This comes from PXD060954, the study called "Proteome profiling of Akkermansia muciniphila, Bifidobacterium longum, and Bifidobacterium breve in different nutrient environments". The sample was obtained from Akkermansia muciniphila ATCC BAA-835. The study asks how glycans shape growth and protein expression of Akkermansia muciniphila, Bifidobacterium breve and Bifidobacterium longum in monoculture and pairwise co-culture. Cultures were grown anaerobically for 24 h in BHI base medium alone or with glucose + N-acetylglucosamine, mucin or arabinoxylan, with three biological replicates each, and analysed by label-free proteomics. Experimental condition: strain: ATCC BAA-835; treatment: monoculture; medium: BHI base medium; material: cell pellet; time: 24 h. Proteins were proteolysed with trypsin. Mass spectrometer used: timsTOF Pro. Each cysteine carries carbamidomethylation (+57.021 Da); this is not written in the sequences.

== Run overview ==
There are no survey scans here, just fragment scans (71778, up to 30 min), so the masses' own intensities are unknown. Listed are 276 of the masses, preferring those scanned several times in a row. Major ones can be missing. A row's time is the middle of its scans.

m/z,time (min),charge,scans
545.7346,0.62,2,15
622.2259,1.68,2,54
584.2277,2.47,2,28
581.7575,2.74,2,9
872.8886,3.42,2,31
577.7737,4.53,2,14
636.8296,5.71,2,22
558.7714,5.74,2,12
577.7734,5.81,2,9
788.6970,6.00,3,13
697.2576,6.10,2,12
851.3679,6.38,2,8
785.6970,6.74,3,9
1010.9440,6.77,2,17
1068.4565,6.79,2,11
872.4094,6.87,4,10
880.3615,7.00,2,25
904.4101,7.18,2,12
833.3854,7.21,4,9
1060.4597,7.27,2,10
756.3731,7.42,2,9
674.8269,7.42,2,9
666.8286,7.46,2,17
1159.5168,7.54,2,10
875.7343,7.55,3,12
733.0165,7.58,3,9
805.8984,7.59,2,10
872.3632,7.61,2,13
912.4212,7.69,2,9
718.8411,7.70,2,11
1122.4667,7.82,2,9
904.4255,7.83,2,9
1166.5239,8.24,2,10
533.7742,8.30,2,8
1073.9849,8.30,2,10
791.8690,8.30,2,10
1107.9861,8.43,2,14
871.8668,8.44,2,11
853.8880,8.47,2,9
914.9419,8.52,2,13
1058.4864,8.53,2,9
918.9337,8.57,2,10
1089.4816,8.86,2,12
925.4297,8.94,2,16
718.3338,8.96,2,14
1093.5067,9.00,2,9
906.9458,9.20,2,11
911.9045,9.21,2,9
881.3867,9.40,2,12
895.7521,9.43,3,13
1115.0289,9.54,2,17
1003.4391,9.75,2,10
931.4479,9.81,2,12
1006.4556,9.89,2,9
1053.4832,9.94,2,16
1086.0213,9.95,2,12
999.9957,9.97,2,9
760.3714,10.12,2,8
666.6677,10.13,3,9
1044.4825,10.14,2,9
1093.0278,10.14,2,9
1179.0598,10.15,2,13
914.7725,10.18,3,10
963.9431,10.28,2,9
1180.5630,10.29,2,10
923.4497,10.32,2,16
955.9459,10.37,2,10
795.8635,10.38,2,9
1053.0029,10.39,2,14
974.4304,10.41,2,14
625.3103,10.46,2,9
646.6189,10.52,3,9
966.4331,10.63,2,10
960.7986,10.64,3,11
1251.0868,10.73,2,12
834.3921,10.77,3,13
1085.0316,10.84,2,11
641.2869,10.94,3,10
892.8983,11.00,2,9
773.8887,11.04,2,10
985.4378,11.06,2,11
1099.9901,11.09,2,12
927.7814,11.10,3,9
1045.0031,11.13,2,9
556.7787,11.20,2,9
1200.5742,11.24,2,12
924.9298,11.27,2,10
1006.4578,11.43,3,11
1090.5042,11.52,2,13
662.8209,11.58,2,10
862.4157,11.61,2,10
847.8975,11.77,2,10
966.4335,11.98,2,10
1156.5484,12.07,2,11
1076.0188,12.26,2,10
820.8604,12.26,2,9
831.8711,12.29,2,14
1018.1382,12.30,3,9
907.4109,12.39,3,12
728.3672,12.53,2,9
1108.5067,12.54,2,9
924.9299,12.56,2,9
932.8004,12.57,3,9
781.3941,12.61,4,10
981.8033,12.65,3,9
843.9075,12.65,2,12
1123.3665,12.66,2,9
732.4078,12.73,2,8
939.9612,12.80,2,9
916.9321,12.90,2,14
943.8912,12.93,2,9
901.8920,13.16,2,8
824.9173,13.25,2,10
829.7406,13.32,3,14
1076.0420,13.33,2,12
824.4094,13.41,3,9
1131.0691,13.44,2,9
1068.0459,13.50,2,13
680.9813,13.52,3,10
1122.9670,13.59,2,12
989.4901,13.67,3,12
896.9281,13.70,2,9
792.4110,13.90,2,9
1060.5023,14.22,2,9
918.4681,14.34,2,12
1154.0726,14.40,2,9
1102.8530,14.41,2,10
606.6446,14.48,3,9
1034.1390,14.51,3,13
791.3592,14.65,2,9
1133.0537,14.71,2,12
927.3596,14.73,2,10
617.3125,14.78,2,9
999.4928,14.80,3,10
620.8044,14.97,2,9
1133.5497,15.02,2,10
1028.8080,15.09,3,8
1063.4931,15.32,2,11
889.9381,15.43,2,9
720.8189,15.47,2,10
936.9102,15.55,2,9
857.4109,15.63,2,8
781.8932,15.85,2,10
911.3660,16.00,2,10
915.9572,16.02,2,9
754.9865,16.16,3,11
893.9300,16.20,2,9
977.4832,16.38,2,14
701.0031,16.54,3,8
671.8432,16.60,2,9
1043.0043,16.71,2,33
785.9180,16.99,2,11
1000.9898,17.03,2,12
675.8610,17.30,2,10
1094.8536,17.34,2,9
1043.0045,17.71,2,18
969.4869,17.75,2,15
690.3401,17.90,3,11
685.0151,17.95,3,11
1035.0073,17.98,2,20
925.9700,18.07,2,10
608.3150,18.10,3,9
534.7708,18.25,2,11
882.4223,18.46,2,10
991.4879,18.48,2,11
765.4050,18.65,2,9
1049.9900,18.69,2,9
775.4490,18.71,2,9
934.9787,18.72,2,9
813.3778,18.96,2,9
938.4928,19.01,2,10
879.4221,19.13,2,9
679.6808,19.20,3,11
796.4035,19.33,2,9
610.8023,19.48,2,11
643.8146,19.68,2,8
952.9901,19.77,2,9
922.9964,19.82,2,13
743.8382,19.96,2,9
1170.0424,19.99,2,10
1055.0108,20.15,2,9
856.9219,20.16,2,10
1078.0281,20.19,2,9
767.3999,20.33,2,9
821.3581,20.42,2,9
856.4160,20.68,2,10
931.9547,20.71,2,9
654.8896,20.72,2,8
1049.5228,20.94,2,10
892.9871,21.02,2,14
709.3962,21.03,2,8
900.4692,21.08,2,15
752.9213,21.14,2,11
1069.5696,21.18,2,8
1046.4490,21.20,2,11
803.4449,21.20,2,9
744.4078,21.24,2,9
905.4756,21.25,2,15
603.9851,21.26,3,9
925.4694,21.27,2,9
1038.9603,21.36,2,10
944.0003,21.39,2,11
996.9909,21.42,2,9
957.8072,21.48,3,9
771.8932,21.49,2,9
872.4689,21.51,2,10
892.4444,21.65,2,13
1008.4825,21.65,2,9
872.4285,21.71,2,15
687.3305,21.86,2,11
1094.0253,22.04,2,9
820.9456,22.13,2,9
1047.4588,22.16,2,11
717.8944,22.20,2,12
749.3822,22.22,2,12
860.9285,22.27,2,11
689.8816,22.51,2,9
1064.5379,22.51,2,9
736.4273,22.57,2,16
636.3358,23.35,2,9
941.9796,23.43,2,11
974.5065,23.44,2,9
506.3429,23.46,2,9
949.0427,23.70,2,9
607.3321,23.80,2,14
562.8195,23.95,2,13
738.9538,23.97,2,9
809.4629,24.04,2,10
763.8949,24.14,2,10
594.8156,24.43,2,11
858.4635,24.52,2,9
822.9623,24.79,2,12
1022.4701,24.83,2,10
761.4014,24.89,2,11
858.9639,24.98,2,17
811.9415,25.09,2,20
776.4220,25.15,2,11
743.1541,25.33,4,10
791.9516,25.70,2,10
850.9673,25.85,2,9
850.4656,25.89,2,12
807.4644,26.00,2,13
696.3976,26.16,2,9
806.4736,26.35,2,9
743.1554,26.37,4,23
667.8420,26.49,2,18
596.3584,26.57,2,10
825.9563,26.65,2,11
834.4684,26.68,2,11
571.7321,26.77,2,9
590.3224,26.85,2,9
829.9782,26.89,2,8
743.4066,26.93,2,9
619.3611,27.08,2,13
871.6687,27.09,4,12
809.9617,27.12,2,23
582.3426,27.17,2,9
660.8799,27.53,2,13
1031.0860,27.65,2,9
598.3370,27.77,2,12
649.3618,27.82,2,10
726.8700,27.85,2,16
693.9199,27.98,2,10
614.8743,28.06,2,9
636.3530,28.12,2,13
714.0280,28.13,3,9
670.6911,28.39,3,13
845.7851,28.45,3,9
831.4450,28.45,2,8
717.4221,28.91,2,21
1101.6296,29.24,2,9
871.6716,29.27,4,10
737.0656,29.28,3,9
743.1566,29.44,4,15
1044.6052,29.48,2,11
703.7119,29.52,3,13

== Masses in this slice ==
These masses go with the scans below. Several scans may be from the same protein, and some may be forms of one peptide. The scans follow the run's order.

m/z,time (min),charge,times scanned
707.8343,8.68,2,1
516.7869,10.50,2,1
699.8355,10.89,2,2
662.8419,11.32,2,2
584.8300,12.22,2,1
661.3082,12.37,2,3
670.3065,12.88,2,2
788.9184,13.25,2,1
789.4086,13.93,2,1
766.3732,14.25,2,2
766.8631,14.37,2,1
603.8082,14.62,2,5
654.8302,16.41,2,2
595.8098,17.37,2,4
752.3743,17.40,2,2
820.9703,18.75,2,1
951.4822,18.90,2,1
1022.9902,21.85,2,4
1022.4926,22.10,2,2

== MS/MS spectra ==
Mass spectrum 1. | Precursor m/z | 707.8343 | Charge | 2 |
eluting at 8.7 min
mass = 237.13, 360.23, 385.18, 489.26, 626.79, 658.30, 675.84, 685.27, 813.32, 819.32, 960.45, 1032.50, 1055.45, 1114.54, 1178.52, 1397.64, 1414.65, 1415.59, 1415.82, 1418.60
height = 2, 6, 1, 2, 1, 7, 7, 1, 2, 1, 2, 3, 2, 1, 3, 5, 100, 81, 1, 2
Assignment: VHM(ox)ADNELEVNK
Confidence in the match: 90%
Source protein: Outer membrane autotransporter barrel domain protein (Amuc_1283, B2URM3)
Ion assignments:
y3+: 360.23
y4+: 489.26
y8+: 960.45
y10+: 1178.52
y11++: 658.30
b2+: 237.13
b7+: 813.32
b9+: 1055.45
y10-CH4SO+: 1114.54
precursor-CH4SO++: 675.84
precursor+: 1414.65

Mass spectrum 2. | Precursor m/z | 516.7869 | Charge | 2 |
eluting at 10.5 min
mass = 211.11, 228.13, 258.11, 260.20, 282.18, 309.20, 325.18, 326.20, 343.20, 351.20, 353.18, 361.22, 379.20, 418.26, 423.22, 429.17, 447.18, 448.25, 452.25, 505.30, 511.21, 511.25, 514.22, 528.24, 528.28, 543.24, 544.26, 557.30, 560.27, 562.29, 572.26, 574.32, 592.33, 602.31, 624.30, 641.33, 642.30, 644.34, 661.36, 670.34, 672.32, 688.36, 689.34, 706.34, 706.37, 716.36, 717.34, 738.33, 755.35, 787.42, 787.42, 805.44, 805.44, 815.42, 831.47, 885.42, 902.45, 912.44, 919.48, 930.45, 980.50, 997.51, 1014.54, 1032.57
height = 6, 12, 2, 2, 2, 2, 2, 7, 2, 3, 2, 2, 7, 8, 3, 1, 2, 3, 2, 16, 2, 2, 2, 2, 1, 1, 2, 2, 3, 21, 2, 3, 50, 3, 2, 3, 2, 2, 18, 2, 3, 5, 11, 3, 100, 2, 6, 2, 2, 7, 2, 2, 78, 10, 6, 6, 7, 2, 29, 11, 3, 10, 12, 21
Assignment: LNVNSSGTLK
Confidence in the match: 99%
Source protein: Outer membrane autotransporter barrel domain protein (Amuc_1283, B2URM3)
Ion assignments:
y2+: 260.20
y4+: 418.26
y5+: 505.30
y6+: 592.33
y7+: 706.37
y8+: 805.44
y9+: 919.48
b2+: 228.13
y6-H2O+: 574.32
y7-H2O+: 688.36
y7-NH3+: 689.34
y8-H2O+: 787.42
y9-NH3+: 902.45
b2-NH3+: 211.11
b5-NH3+: 511.25
precursor+: 1032.57

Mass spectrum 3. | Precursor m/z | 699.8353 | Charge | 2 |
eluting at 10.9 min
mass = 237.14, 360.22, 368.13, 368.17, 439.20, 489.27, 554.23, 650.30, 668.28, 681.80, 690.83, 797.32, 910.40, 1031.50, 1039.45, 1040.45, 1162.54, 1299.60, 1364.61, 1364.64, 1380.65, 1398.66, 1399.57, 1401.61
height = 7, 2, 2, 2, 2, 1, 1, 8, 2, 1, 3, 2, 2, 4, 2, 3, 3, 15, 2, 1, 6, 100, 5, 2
Against scan 1, this peptide measures about 16.00 Da lighter. The peaks in common include scan 1's b2+, y3+ and y4+. Shifted by that mass, divided by the ion's charge: that scan's b7+ to 797.32, b9+ to 1039.45, y10+ to 1162.54, y11++ to 650.30.
Assignment: VHMADNELEVNK
Confidence in the match: 99%
Source protein: Outer membrane autotransporter barrel domain protein (Amuc_1283, B2URM3)
Ion assignments:
y3+: 360.22
y4+: 489.27
y9+: 1031.50
y10+: 1162.54
y11+: 1299.60
y11++: 650.30
b2+: 237.14
b3+: 368.17
b5+: 554.23
b6+: 668.28
b7+: 797.32
b8+: 910.40
b9+: 1039.45
precursor-H2O++: 690.83
precursor+: 1398.66

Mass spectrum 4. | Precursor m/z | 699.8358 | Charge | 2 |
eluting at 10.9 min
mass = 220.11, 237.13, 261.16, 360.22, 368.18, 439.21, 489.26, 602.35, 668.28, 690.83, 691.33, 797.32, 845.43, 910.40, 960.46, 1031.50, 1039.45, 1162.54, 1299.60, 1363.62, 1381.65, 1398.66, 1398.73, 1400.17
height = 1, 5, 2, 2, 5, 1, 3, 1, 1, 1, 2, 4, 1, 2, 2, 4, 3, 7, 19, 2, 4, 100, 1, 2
The same precursor as scan 3 and at about the same time. Shared peaks include that scan's b7+, b8+, b9+, y3+, y4+, y9+, y10+ and y11+.
Assignment: VHMADNELEVNK
Confidence in the match: 99%
Source protein: Outer membrane autotransporter barrel domain protein (Amuc_1283, B2URM3)
Ion assignments:
y2+: 261.16
y3+: 360.22
y4+: 489.26
y5+: 602.35
y7+: 845.43
y8+: 960.46
y9+: 1031.50
y10+: 1162.54
y11+: 1299.60
b2+: 237.13
b3+: 368.18
b4+: 439.21
b6+: 668.28
b7+: 797.32
b8+: 910.40
b9+: 1039.45
precursor-H2O++: 690.83
precursor-NH3++: 691.33
precursor+: 1398.66

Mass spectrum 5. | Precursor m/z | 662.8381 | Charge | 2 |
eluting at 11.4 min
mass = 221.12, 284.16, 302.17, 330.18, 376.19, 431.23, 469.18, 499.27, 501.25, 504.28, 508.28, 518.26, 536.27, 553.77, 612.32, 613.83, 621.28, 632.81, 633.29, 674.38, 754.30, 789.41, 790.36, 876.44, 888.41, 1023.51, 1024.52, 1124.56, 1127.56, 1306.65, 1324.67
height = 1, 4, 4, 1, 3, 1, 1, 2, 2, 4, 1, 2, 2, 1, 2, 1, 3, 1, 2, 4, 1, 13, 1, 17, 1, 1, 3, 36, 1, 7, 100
Assignment: TVTFSN(deam)GLKGDGK
Confidence in the match: 99%
Source protein: Outer membrane autotransporter barrel domain protein (Amuc_1283, B2URM3)
Ion assignments:
y4+: 376.19
y5+: 504.28
y7+: 674.38
y8+: 789.41
y9+: 876.44
y10+: 1023.51
y11+: 1124.56
y12++: 612.32
b3+: 302.17
b5+: 536.27
b3-H2O+: 284.16
b4-H2O+: 431.23
b5-H2O+: 518.26
b6-H2O+: 633.29
a5+: 508.28
precursor+: 1324.67

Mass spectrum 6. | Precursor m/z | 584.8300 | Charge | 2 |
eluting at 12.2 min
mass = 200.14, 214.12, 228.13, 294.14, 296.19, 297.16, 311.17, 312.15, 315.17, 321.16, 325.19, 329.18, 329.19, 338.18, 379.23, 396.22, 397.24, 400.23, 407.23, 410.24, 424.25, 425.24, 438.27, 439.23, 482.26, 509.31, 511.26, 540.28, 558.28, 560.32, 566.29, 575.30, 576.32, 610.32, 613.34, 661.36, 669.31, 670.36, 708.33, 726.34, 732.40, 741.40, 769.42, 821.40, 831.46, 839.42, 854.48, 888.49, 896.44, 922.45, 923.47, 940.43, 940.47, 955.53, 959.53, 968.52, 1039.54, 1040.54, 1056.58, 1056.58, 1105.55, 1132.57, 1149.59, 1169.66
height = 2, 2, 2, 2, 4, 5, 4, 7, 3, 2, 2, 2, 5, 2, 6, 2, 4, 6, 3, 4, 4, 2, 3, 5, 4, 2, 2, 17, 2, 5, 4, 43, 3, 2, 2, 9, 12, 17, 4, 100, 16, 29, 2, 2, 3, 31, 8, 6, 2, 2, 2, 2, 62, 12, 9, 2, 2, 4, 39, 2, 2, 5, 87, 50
Assignment: NVTIAGNVAPGR
Confidence in the match: 90%
Source protein: Outer membrane autotransporter barrel domain protein (Amuc_1283, B2URM3)
Ion assignments:
y3+: 329.19
y4+: 400.23
y6+: 613.34
y8+: 741.40
y9+: 854.48
y10+: 955.53
b2+: 214.12
b3+: 315.17
b7+: 670.36
b8+: 769.42
b3-H2O+: 297.16
b4-H2O+: 410.24
b5-NH3+: 482.26
precursor-NH3++: 576.32
Looks chimeric with: QVTLGETTYR, charge 2, m/z 584.30; its peaks: b2+ 228.13, y2+ 338.18, y3+ 439.23, y4+ 540.28, y5+ 669.31, y6+ 726.34, y7+ 839.42, y8+ 940.47, y9+ 1039.54

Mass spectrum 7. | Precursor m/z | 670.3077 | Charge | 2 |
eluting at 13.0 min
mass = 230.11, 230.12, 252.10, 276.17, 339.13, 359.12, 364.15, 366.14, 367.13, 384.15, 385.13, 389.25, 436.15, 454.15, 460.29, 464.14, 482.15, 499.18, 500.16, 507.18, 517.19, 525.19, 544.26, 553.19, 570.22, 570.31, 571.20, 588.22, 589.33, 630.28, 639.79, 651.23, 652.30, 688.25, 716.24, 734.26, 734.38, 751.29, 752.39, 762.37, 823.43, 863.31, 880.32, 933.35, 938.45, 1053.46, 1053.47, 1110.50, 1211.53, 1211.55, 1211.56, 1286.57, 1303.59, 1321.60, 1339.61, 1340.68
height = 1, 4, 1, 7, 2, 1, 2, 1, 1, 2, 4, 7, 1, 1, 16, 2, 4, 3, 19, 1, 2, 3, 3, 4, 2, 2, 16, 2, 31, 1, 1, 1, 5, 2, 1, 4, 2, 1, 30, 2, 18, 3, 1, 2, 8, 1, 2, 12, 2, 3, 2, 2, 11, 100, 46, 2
Assignment: QTGDDAYEALTR
Confidence in the match: 99%
Source protein: Outer membrane autotransporter barrel domain protein (Amuc_1283, B2URM3)
Ion assignments:
y2+: 276.17
y3+: 389.25
y4+: 460.29
y5+: 589.33
y6+: 752.39
y7+: 823.43
y8+: 938.45
y9+: 1053.47
y10+: 1110.50
y11+: 1211.56
b2+: 230.12
b5+: 517.19
b6+: 588.22
b7+: 751.29
b8+: 880.32
y6-H2O+: 734.38
b4-H2O+: 384.15
b4-NH3+: 385.13
b5-H2O+: 499.18
b5-NH3+: 500.16
b6-H2O+: 570.22
b6-NH3+: 571.20
b7-NH3+: 734.26
b8-NH3+: 863.31
b9-H2O+: 933.35
precursor+: 1339.61
int GDDA: 359.12
int AYE: 364.15

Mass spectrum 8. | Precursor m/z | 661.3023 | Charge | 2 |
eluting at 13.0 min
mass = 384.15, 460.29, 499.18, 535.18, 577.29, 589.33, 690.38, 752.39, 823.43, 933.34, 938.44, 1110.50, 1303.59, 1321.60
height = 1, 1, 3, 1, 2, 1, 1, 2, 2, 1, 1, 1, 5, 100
Assignment: QT(-h2o)GDDAYEALTR
Confidence in the match: 40%
Source protein: Outer membrane autotransporter barrel domain protein (Amuc_1283, B2URM3), if the peptide is right
Ion assignments:
y4+: 460.29
y5+: 589.33
y6+: 752.39
y7+: 823.43
y8+: 938.44
y10+: 1110.50
b4+: 384.15
b5+: 499.18
precursor+: 1321.60

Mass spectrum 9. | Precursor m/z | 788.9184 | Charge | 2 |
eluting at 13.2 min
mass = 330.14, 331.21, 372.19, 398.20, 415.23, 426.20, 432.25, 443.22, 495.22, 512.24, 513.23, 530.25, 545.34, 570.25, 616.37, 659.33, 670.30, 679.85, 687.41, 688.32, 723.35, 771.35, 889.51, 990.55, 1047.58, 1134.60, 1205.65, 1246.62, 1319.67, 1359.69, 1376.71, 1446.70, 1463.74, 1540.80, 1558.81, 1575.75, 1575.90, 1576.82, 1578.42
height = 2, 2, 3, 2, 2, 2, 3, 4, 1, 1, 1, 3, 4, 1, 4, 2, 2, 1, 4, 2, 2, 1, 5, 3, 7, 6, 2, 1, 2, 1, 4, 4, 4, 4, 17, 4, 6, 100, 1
Assignment: LSGNASGTTTAALTGVR
Confidence in the match: 99%
Source protein: Outer membrane autotransporter barrel domain protein (Amuc_1283, B2URM3)
Ion assignments:
y3+: 331.21
y4+: 432.25
y5+: 545.34
y6+: 616.37
y7+: 687.41
y9+: 889.51
y10+: 990.55
y11+: 1047.58
y12+: 1134.60
y13+: 1205.65
y15+: 1376.71
y16+: 1463.74
b4+: 372.19
b5+: 443.22
b6+: 530.25
b8+: 688.32
b14+: 1246.62
y4-NH3+: 415.23
y15-NH3+: 1359.69
y15-H2O++: 679.85
y16-NH3+: 1446.70
b5-NH3+: 426.20
b6-H2O+: 512.24
b6-NH3+: 513.23
b7-NH3+: 570.25
b9-H2O+: 771.35
precursor+: 1576.82
int SGNA: 330.14

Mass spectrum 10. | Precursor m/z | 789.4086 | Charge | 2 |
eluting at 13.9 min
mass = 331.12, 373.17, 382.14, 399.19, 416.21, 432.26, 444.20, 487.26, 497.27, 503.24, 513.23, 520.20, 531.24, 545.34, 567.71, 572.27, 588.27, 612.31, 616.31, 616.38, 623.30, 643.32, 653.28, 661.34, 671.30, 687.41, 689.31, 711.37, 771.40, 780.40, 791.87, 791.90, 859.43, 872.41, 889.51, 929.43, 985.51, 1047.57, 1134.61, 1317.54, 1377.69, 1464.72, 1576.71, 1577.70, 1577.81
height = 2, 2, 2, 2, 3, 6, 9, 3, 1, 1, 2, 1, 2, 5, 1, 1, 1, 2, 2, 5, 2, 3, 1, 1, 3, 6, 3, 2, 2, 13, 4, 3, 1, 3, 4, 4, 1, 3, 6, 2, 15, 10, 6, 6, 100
Against scan 9, the neutral mass is about 0.98 Da heavier. Recurring here: scan 9's y4+, y5+, y6+, y7+, y9+, y11+ and y12+. Moved by the same mass: that scan's b4+ to 373.17, b5+ to 444.20, b6+ to 531.24, b8+ to 689.31, y15+ to 1377.69.
Assignment: LSGN(deam)ASGTTTAALTGVR
Confidence in the match: 95%
Source protein: Outer membrane autotransporter barrel domain protein (Amuc_1283, B2URM3)
Ion assignments:
y4+: 432.26
y5+: 545.34
y6+: 616.38
y7+: 687.41
y9+: 889.51
y11+: 1047.57
y12+: 1134.61
y15+: 1377.69
y16+: 1464.72
b4+: 373.17
b5+: 444.20
b6+: 531.24
b7+: 588.27
b8+: 689.31
b6-H2O+: 513.23
b8-H2O+: 671.30
a5+: 416.21
a6+: 503.24
precursor-H2O++: 780.40
precursor+: 1577.81
int SGN(deam)A: 331.12

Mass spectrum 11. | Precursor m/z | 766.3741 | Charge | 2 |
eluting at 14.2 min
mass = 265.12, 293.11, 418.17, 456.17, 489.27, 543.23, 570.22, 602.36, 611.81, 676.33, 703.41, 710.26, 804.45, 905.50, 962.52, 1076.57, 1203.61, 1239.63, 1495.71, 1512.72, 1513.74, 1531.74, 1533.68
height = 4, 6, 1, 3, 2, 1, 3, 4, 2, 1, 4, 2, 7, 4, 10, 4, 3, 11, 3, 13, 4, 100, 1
Assignment: YEYNGTTTLNISR
Confidence in the match: 99%
Source protein: Outer membrane autotransporter barrel domain protein (Amuc_1283, B2URM3)
Ion assignments:
y4+: 489.27
y5+: 602.36
y6+: 703.41
y7+: 804.45
y8+: 905.50
y9+: 962.52
y10+: 1076.57
y11+: 1239.63
b2+: 293.11
b3+: 456.17
b4+: 570.22
y11-NH3++: 611.81
y12-NH3++: 676.33
a2+: 265.12

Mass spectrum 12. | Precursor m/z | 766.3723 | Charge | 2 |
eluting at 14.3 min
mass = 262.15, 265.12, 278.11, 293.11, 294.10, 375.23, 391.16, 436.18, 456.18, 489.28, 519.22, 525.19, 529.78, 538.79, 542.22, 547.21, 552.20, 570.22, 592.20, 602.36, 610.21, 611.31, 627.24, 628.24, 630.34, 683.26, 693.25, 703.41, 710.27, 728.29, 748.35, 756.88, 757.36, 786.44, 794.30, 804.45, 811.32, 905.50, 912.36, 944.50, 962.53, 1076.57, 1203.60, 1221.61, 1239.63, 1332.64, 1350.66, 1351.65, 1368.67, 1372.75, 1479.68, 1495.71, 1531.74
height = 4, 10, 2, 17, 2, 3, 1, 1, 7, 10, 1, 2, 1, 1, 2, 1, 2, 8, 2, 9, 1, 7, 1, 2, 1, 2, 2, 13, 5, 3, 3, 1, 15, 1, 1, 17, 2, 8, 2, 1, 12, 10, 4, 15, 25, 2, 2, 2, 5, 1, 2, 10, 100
The same precursor as scan 11 and at about the same time. The peaks in common include scan 11's y4+, y5+, y6+, y7+, y8+, y9+, y10+ and y11+.
Assignment: YEYNGTTTLNISR
Confidence in the match: 99%
Source protein: Outer membrane autotransporter barrel domain protein (Amuc_1283, B2URM3)
Ion assignments:
y2+: 262.15
y3+: 375.23
y4+: 489.28
y5+: 602.36
y6+: 703.41
y7+: 804.45
y8+: 905.50
y9+: 962.53
y10+: 1076.57
y10++: 538.79
y11+: 1239.63
y12+: 1368.67
b2+: 293.11
b3+: 456.18
b4+: 570.22
b5+: 627.24
b6+: 728.29
y7-H2O+: 786.44
y10-H2O++: 529.78
y11-H2O+: 1221.61
y11-H2O++: 611.31
y12-H2O+: 1350.66
y12-NH3+: 1351.65
b5-NH3+: 610.21
b7-H2O+: 811.32
a2+: 265.12
precursor-H2O++: 757.36
precursor+: 1531.74
int YN: 278.11
int YNGT: 436.18

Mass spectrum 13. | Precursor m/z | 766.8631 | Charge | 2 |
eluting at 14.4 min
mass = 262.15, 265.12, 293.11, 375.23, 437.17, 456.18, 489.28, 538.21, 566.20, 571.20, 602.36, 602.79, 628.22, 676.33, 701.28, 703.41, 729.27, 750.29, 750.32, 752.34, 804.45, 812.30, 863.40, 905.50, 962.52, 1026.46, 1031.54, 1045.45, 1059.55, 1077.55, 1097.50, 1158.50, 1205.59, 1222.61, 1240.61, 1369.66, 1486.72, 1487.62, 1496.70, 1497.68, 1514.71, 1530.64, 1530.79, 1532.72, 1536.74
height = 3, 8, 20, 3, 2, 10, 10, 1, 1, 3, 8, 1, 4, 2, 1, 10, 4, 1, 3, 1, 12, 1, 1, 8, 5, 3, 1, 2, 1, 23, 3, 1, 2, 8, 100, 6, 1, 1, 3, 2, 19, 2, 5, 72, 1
Relative to scan 11, this peptide measures about 0.98 Da heavier. Recurring here: scan 11's b2+, b3+, y4+, y5+, y6+, y7+, y8+ and y9+. Moved by the same mass: scan 11's b4+ to 571.20, y10+ to 1077.55, y11+ to 1240.61.
Assignment: YEYN(deam)GTTTLNISR
Confidence in the match: 99%
Source protein: Outer membrane autotransporter barrel domain protein (Amuc_1283, B2URM3)
Ion assignments:
y2+: 262.15
y3+: 375.23
y4+: 489.28
y5+: 602.36
y6+: 703.41
y7+: 804.45
y8+: 905.50
y9+: 962.52
y10+: 1077.55
y11+: 1240.61
y12+: 1369.66
b2+: 293.11
b3+: 456.18
b4+: 571.20
b5+: 628.22
b6+: 729.27
b10+: 1158.50
y10-H2O+: 1059.55
y11-H2O+: 1222.61
y12-H2O++: 676.33
b7-H2O+: 812.30
a2+: 265.12
a6+: 701.28
precursor+: 1532.72
int YN(deam)GT: 437.17

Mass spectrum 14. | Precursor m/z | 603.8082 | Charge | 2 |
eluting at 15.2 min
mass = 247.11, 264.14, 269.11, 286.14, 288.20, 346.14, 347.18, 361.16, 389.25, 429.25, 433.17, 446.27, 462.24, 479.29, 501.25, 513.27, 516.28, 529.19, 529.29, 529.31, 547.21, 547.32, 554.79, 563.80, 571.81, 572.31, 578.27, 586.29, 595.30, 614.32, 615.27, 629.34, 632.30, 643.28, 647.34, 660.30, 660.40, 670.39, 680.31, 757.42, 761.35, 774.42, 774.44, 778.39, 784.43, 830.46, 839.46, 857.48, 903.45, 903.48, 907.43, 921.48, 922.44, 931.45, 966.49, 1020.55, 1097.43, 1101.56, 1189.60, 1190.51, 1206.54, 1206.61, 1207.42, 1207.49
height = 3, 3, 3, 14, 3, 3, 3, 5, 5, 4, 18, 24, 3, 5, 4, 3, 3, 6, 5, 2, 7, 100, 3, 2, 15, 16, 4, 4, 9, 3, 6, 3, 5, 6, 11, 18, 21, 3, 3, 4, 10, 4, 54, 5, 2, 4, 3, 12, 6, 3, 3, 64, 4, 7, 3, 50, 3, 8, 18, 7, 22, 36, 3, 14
Assignment: DAVM(ox)NITGTLR
Confidence in the match: 99%
Source protein: Outer membrane autotransporter barrel domain protein (Amuc_1283, B2URM3)
Ion assignments:
y2+: 288.20
y3+: 389.25
y4+: 446.27
y5+: 547.32
y6+: 660.40
y7+: 774.44
y8+: 921.48
y9+: 1020.55
b3+: 286.14
b4+: 433.17
b5+: 547.21
b6+: 660.30
b7+: 761.35
y4-NH3+: 429.25
y5-H2O+: 529.31
y7-NH3+: 757.42
y8-CH4SO+: 857.48
b6-NH3+: 643.28
a6+: 632.30
precursor-CH4SO++: 571.81
precursor-NH3++: 595.30
precursor+: 1206.61
int VM(ox): 247.11
precursor-CH4SO++ M+1: 572.31

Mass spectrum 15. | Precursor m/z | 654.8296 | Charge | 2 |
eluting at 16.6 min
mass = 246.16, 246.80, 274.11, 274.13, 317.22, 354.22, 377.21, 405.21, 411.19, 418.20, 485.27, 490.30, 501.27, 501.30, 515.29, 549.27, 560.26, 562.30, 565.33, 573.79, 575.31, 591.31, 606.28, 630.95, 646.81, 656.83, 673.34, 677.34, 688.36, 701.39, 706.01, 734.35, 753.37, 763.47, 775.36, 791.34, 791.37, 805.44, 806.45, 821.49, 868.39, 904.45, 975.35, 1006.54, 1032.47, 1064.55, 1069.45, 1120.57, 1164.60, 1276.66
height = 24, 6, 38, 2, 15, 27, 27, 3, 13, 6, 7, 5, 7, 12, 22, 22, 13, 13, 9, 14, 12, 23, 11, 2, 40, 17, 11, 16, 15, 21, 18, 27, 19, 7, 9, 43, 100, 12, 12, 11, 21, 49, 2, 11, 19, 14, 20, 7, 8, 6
Assignment: GSFLLGGATSGDAR
Confidence in the match: 99%
Source protein: Outer membrane autotransporter barrel domain protein (Amuc_1283, B2URM3)
Ion assignments:
y2+: 246.16
y4+: 418.20
y6+: 606.28
y8+: 734.35
y9+: 791.37
y10+: 904.45
y12+: 1164.60
b4+: 405.21
b6+: 575.31
y12-H2O++: 573.79

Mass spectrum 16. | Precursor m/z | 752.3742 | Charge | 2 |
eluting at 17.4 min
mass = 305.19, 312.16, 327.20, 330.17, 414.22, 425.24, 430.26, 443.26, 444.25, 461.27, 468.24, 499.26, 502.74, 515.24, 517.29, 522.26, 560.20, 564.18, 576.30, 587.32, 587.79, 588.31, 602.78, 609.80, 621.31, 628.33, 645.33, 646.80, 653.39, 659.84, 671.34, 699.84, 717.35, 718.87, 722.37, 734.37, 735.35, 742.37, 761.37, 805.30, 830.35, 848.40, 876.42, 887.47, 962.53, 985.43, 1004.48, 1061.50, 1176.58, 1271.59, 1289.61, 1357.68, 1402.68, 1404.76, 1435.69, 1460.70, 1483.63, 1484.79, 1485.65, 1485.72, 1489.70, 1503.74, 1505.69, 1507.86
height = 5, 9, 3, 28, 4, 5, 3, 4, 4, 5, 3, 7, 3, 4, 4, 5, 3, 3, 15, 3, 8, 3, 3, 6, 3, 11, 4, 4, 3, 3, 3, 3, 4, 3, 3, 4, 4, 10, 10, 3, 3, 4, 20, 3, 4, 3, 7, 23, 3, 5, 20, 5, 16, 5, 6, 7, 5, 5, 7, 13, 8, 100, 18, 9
Assignment: TLDLGQNWDGVSAK
Confidence in the match: 99%
Source protein: Outer membrane autotransporter barrel domain protein (Amuc_1283, B2URM3)
Ion assignments:
y3+: 305.19
y5+: 461.27
y6+: 576.30
y8+: 876.42
y9+: 1004.48
y9++: 502.74
y10+: 1061.50
y11++: 587.79
y12+: 1289.61
y13+: 1402.68
b3+: 330.17
b6+: 628.33
b7+: 742.37
y5-H2O+: 443.26
y5-NH3+: 444.25
y10-H2O++: 522.26
y12-H2O+: 1271.59
b3-H2O+: 312.16
b4-H2O+: 425.24
precursor+: 1503.74

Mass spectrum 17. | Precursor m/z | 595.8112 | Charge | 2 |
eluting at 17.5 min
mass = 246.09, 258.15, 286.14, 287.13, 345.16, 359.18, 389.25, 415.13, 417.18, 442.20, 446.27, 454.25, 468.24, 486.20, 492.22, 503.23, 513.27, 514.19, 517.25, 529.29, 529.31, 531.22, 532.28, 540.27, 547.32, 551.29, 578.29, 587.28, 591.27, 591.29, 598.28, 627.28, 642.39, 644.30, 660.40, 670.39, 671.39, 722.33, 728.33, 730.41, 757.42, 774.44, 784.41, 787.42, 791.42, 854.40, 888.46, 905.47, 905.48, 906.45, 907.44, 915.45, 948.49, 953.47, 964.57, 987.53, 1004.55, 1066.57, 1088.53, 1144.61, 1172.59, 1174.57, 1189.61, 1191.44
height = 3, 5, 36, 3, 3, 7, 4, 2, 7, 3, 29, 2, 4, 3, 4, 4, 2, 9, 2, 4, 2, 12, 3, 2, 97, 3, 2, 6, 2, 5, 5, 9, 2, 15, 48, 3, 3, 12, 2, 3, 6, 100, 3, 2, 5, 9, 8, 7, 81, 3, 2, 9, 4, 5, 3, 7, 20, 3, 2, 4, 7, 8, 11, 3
Against scan 14, this peptide measures about 15.99 Da lighter. Recurring here: scan 14's b3+, y3+, y4+, y5+, y6+ and y7+. Shifted by that mass: that scan's b4+ to 417.18, b5+ to 531.22, b6+ to 644.30, y8+ to 905.48, y9+ to 1004.55.
Assignment: DAVMNITGTLR
Confidence in the match: 99%
Source protein: Outer membrane autotransporter barrel domain protein (Amuc_1283, B2URM3)
Ion assignments:
y3+: 389.25
y4+: 446.27
y5+: 547.32
y6+: 660.40
y7+: 774.44
y8+: 905.48
y9+: 1004.55
b3+: 286.14
b4+: 417.18
b5+: 531.22
b6+: 644.30
y6-H2O+: 642.39
y7-NH3+: 757.42
y8-NH3+: 888.46
y9-NH3+: 987.53
b5-NH3+: 514.19
b6-NH3+: 627.28
b7-NH3+: 728.33
a3+: 258.15
a5+: 503.23
int VMN: 345.16
int MNI: 359.18
Looks chimeric with: GALREDPDVIMVGEMR, charge 3, m/z 596.63; its peaks: y4+ 492.22, y5+ 591.29, y6+ 722.33, b8+ 854.40, b9+ 953.47

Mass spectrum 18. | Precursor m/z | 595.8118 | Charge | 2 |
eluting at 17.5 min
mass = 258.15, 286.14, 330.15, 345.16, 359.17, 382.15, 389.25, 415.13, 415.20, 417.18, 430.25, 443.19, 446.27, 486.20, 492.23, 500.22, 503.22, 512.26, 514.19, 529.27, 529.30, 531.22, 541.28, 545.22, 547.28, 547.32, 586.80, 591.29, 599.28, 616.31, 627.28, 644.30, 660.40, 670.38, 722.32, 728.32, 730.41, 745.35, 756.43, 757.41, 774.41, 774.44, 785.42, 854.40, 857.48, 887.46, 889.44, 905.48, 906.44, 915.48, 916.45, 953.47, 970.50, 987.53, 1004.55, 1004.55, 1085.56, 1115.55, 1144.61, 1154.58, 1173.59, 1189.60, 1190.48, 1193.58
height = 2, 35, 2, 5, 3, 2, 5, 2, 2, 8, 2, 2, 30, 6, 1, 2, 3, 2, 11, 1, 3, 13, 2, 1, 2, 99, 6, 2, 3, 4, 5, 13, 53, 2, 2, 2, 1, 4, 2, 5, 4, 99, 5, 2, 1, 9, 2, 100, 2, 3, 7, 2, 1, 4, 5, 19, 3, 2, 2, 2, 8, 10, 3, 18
The same precursor as scan 17 and at about the same time. Recurring here: that scan's b6+, y3+, y4+, y5+, y6+, y7+, y8+ and y9+.
Assignment: DAVMNITGTLR
Confidence in the match: 99%
Source protein: Outer membrane autotransporter barrel domain protein (Amuc_1283, B2URM3)
Ion assignments:
y3+: 389.25
y4+: 446.27
y5+: 547.32
y6+: 660.40
y7+: 774.44
y8+: 905.48
y9+: 1004.55
b3+: 286.14
b4+: 417.18
b5+: 531.22
b6+: 644.30
b7+: 745.35
y5-H2O+: 529.30
y7-H2O+: 756.43
y7-NH3+: 757.41
y9-NH3+: 987.53
b5-NH3+: 514.19
b6-NH3+: 627.28
b7-NH3+: 728.32
a3+: 258.15
a5+: 503.22
a6+: 616.31
int VMN: 345.16
int MNI: 359.17

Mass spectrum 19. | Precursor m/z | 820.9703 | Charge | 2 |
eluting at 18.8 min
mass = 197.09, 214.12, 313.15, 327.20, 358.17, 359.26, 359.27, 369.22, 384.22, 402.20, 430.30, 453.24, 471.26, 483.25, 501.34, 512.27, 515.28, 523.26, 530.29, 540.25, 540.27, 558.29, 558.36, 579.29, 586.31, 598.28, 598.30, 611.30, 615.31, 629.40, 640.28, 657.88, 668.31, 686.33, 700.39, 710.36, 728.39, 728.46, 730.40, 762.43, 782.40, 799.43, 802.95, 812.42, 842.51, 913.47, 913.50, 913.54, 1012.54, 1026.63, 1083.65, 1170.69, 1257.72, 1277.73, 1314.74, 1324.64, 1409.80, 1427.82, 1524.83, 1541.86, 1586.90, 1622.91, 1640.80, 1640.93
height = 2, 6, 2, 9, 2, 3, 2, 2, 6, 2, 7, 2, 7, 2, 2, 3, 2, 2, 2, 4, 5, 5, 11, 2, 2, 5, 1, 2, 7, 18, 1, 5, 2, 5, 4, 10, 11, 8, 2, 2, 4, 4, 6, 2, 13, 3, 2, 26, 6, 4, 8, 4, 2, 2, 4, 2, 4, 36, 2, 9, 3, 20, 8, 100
Assignment: VNIGSSGIANVAGAAVIK
Confidence in the match: 99%
Source protein: Outer membrane autotransporter barrel domain protein (Amuc_1283, B2URM3)
Ion assignments:
y3+: 359.26
y4+: 430.30
y5+: 501.34
y6+: 558.36
y7+: 629.40
y8+: 728.46
y9+: 842.51
y10+: 913.54
y11+: 1026.63
y12+: 1083.65
y13+: 1170.69
y14+: 1257.72
y15+: 1314.74
y15++: 657.88
y16+: 1427.82
y17+: 1541.86
b2+: 214.12
b3+: 327.20
b4+: 384.22
b5+: 471.26
b6+: 558.29
b7+: 615.31
b8+: 728.39
b9+: 799.43
b10+: 913.47
b11+: 1012.54
y16-H2O+: 1409.80
y17-NH3+: 1524.83
y17-H2O++: 762.43
b2-NH3+: 197.09
b5-H2O+: 453.24
b6-H2O+: 540.27
b7-NH3+: 598.28
b9-NH3+: 782.40
a6+: 530.29
a8+: 700.39
precursor+: 1640.93

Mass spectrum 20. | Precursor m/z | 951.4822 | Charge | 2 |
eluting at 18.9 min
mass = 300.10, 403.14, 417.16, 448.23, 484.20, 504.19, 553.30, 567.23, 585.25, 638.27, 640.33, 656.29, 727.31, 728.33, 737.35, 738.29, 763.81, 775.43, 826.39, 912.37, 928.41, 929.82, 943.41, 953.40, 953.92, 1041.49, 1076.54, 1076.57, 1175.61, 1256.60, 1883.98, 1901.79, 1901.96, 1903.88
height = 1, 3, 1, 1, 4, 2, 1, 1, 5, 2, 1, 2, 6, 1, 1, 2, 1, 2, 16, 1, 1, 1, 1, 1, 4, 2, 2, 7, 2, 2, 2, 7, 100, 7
Assignment: PAEGETAAVPGFTGTVELR
Confidence in the match: 90%
Source protein: Outer membrane autotransporter barrel domain protein (Amuc_1283, B2URM3)
Ion assignments:
y7+: 775.43
y10+: 1076.57
b5+: 484.20
b6+: 585.25
b7+: 656.29
b8+: 727.31
b9+: 826.39
b6-H2O+: 567.23
b7-H2O+: 638.27
precursor+: 1901.96
int EGET: 417.16

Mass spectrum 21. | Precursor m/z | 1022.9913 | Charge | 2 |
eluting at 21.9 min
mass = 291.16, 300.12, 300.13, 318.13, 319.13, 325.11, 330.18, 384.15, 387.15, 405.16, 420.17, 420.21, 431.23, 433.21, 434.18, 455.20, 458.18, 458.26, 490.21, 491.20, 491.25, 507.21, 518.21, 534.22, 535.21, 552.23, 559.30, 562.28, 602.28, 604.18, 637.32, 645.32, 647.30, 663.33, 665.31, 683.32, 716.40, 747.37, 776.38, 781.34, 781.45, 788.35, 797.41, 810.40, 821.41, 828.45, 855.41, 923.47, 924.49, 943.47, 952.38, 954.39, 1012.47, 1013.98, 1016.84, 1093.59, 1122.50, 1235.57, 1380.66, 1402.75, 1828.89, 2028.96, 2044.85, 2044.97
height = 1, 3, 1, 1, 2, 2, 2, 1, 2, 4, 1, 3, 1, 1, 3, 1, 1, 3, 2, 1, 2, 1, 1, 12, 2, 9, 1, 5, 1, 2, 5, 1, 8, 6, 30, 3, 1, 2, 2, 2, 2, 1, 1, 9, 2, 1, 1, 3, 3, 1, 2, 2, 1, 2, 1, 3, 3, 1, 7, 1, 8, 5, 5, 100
Assignment: TDTSFLN(deam)GDAVIFTAAEGSK
Confidence in the match: 90%
Source protein: Outer membrane autotransporter barrel domain protein (Amuc_1283, B2URM3)
Ion assignments:
y3+: 291.16
y4+: 420.21
y5+: 491.25
y6+: 562.28
y7+: 663.33
y8+: 810.40
y9+: 923.47
y11+: 1093.59
y14+: 1380.66
y15++: 747.37
y18+: 1828.89
b3+: 318.13
b4+: 405.16
b5+: 552.23
b6+: 665.31
b9+: 952.38
b11+: 1122.50
b12+: 1235.57
y7-H2O+: 645.32
y17-H2O++: 855.41
b3-H2O+: 300.12
b4-H2O+: 387.15
b5-H2O+: 534.22
b6-H2O+: 647.30
a6+: 637.32
precursor-H2O++: 1013.98
precursor+: 2044.97
int FLN(deam)G: 433.21

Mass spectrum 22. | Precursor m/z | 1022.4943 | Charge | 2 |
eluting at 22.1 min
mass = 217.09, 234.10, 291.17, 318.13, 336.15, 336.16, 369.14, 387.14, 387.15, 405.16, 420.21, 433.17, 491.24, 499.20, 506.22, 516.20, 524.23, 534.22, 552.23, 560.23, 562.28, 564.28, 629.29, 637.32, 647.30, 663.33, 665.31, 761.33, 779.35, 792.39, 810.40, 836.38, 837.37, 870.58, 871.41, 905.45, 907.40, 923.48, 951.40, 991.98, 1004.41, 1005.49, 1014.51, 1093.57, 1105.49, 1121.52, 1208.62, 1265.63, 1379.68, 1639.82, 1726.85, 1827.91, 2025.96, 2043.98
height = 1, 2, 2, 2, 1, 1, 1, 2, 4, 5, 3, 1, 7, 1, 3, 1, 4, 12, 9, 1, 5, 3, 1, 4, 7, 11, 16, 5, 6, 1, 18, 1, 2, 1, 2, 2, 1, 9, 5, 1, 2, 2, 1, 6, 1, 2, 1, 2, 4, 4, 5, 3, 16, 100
Against scan 21, the neutral mass is about 0.99 Da lighter. Recurring here: scan 21's y3+, y4+, y5+, y6+, y7+, y8+, y9+ and y11+. Moved by the same mass: scan 21's b9+ to 951.40, b11+ to 1121.52, y14+ to 1379.68, y18+ to 1827.91.
Assignment: TDTSFLNGDAVIFTAAEGSK
Confidence in the match: 99%
Source protein: Outer membrane autotransporter barrel domain protein (Amuc_1283, B2URM3)
Ion assignments:
y3+: 291.17
y4+: 420.21
y5+: 491.24
y6+: 562.28
y7+: 663.33
y8+: 810.40
y9+: 923.48
y11+: 1093.57
y12+: 1208.62
y13+: 1265.63
y14+: 1379.68
y16+: 1639.82
y17+: 1726.85
y18+: 1827.91
b2+: 217.09
b3+: 318.13
b4+: 405.16
b5+: 552.23
b6+: 665.31
b7+: 779.35
b8+: 836.38
b9+: 951.40
b11+: 1121.52
y8-H2O+: 792.39
y18-H2O++: 905.45
b4-H2O+: 387.15
b5-H2O+: 534.22
b6-H2O+: 647.30
b10-H2O+: 1004.41
a5+: 524.23
a6+: 637.32
precursor+: 2043.98

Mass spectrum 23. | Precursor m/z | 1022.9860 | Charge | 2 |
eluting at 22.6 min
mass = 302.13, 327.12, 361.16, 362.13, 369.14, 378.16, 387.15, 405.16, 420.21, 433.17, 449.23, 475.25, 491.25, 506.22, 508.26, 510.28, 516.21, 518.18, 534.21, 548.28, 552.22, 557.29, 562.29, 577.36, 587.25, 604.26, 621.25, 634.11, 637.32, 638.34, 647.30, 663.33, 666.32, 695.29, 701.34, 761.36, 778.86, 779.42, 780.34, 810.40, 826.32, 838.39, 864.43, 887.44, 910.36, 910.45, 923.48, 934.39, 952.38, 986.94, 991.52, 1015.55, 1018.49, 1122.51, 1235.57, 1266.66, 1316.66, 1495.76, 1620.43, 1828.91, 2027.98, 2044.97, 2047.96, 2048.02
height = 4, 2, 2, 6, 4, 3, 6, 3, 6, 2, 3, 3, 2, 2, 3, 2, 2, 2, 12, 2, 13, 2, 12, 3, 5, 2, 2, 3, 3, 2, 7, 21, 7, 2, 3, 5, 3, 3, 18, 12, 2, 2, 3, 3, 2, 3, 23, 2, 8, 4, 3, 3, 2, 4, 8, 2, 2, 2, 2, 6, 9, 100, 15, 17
Same precursor as scan 21. The peaks in common include that scan's b12+, y4+, y5+, y6+, y7+, y8+, y9+ and y18+.
Assignment: TDTSFLN(deam)GDAVIFTAAEGSK
Confidence in the match: 98%
Source protein: Outer membrane autotransporter barrel domain protein (Amuc_1283, B2URM3)
Ion assignments:
y4+: 420.21
y5+: 491.25
y6+: 562.29
y7+: 663.33
y8+: 810.40
y9+: 923.48
y17++: 864.43
y18+: 1828.91
b4+: 405.16
b5+: 552.22
b7+: 780.34
b9+: 952.38
b11+: 1122.51
b12+: 1235.57
b4-H2O+: 387.15
b5-H2O+: 534.21
b6-H2O+: 647.30
b9-H2O+: 934.39
precursor+: 2044.97

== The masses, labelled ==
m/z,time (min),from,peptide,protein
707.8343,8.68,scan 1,VHM(ox)ADNELEVNK,Outer membrane autotransporter barrel domain protein (B2URM3)
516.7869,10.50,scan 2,LNVNSSGTLK,Outer membrane autotransporter barrel domain protein (B2URM3)
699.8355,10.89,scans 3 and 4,VHMADNELEVNK,Outer membrane autotransporter barrel domain protein (B2URM3)
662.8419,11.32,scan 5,TVTFSN(deam)GLKGDGK,Outer membrane autotransporter barrel domain protein (B2URM3)
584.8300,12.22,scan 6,NVTIAGNVAPGR,Outer membrane autotransporter barrel domain protein (B2URM3)
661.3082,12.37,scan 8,QT(-h2o)GDDAYEALTR (only a guess),"Outer membrane autotransporter barrel domain protein (B2URM3), if the peptide is right"
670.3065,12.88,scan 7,QTGDDAYEALTR,Outer membrane autotransporter barrel domain protein (B2URM3)
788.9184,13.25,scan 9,LSGNASGTTTAALTGVR,Outer membrane autotransporter barrel domain protein (B2URM3)
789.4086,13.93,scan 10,LSGN(deam)ASGTTTAALTGVR,Outer membrane autotransporter barrel domain protein (B2URM3)
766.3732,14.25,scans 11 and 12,YEYNGTTTLNISR,Outer membrane autotransporter barrel domain protein (B2URM3)
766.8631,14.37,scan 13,YEYN(deam)GTTTLNISR,Outer membrane autotransporter barrel domain protein (B2URM3)
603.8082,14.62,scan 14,DAVM(ox)NITGTLR,Outer membrane autotransporter barrel domain protein (B2URM3)
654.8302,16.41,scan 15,GSFLLGGATSGDAR,Outer membrane autotransporter barrel domain protein (B2URM3)
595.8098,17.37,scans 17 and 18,DAVMNITGTLR,Outer membrane autotransporter barrel domain protein (B2URM3)
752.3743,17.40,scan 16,TLDLGQNWDGVSAK,Outer membrane autotransporter barrel domain protein (B2URM3)
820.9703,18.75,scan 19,VNIGSSGIANVAGAAVIK,Outer membrane autotransporter barrel domain protein (B2URM3)
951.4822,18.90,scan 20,PAEGETAAVPGFTGTVELR,Outer membrane autotransporter barrel domain protein (B2URM3)
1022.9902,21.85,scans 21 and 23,TDTSFLN(deam)GDAVIFTAAEGSK,Outer membrane autotransporter barrel domain protein (B2URM3)
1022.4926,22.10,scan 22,TDTSFLNGDAVIFTAAEGSK,Outer membrane autotransporter barrel domain protein (B2URM3)

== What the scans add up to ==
- Scans 1, 2, 3, 4, 5, 6, 7, 9, 10, 11, 12, 13, 14, 15, 16, 17, 18, 19, 20, 21, 22 and 23: 13 peptides of Outer membrane autotransporter barrel domain protein (Amuc_1283, B2URM3). These scans cover residues 247-258, 317-336, 560-571, 693-724, 773-785, 805-823, 1013-1024, 1109-1135, 1209-1232 and 1253-1266 of its 3015 residues. Scan 8 may belong here too.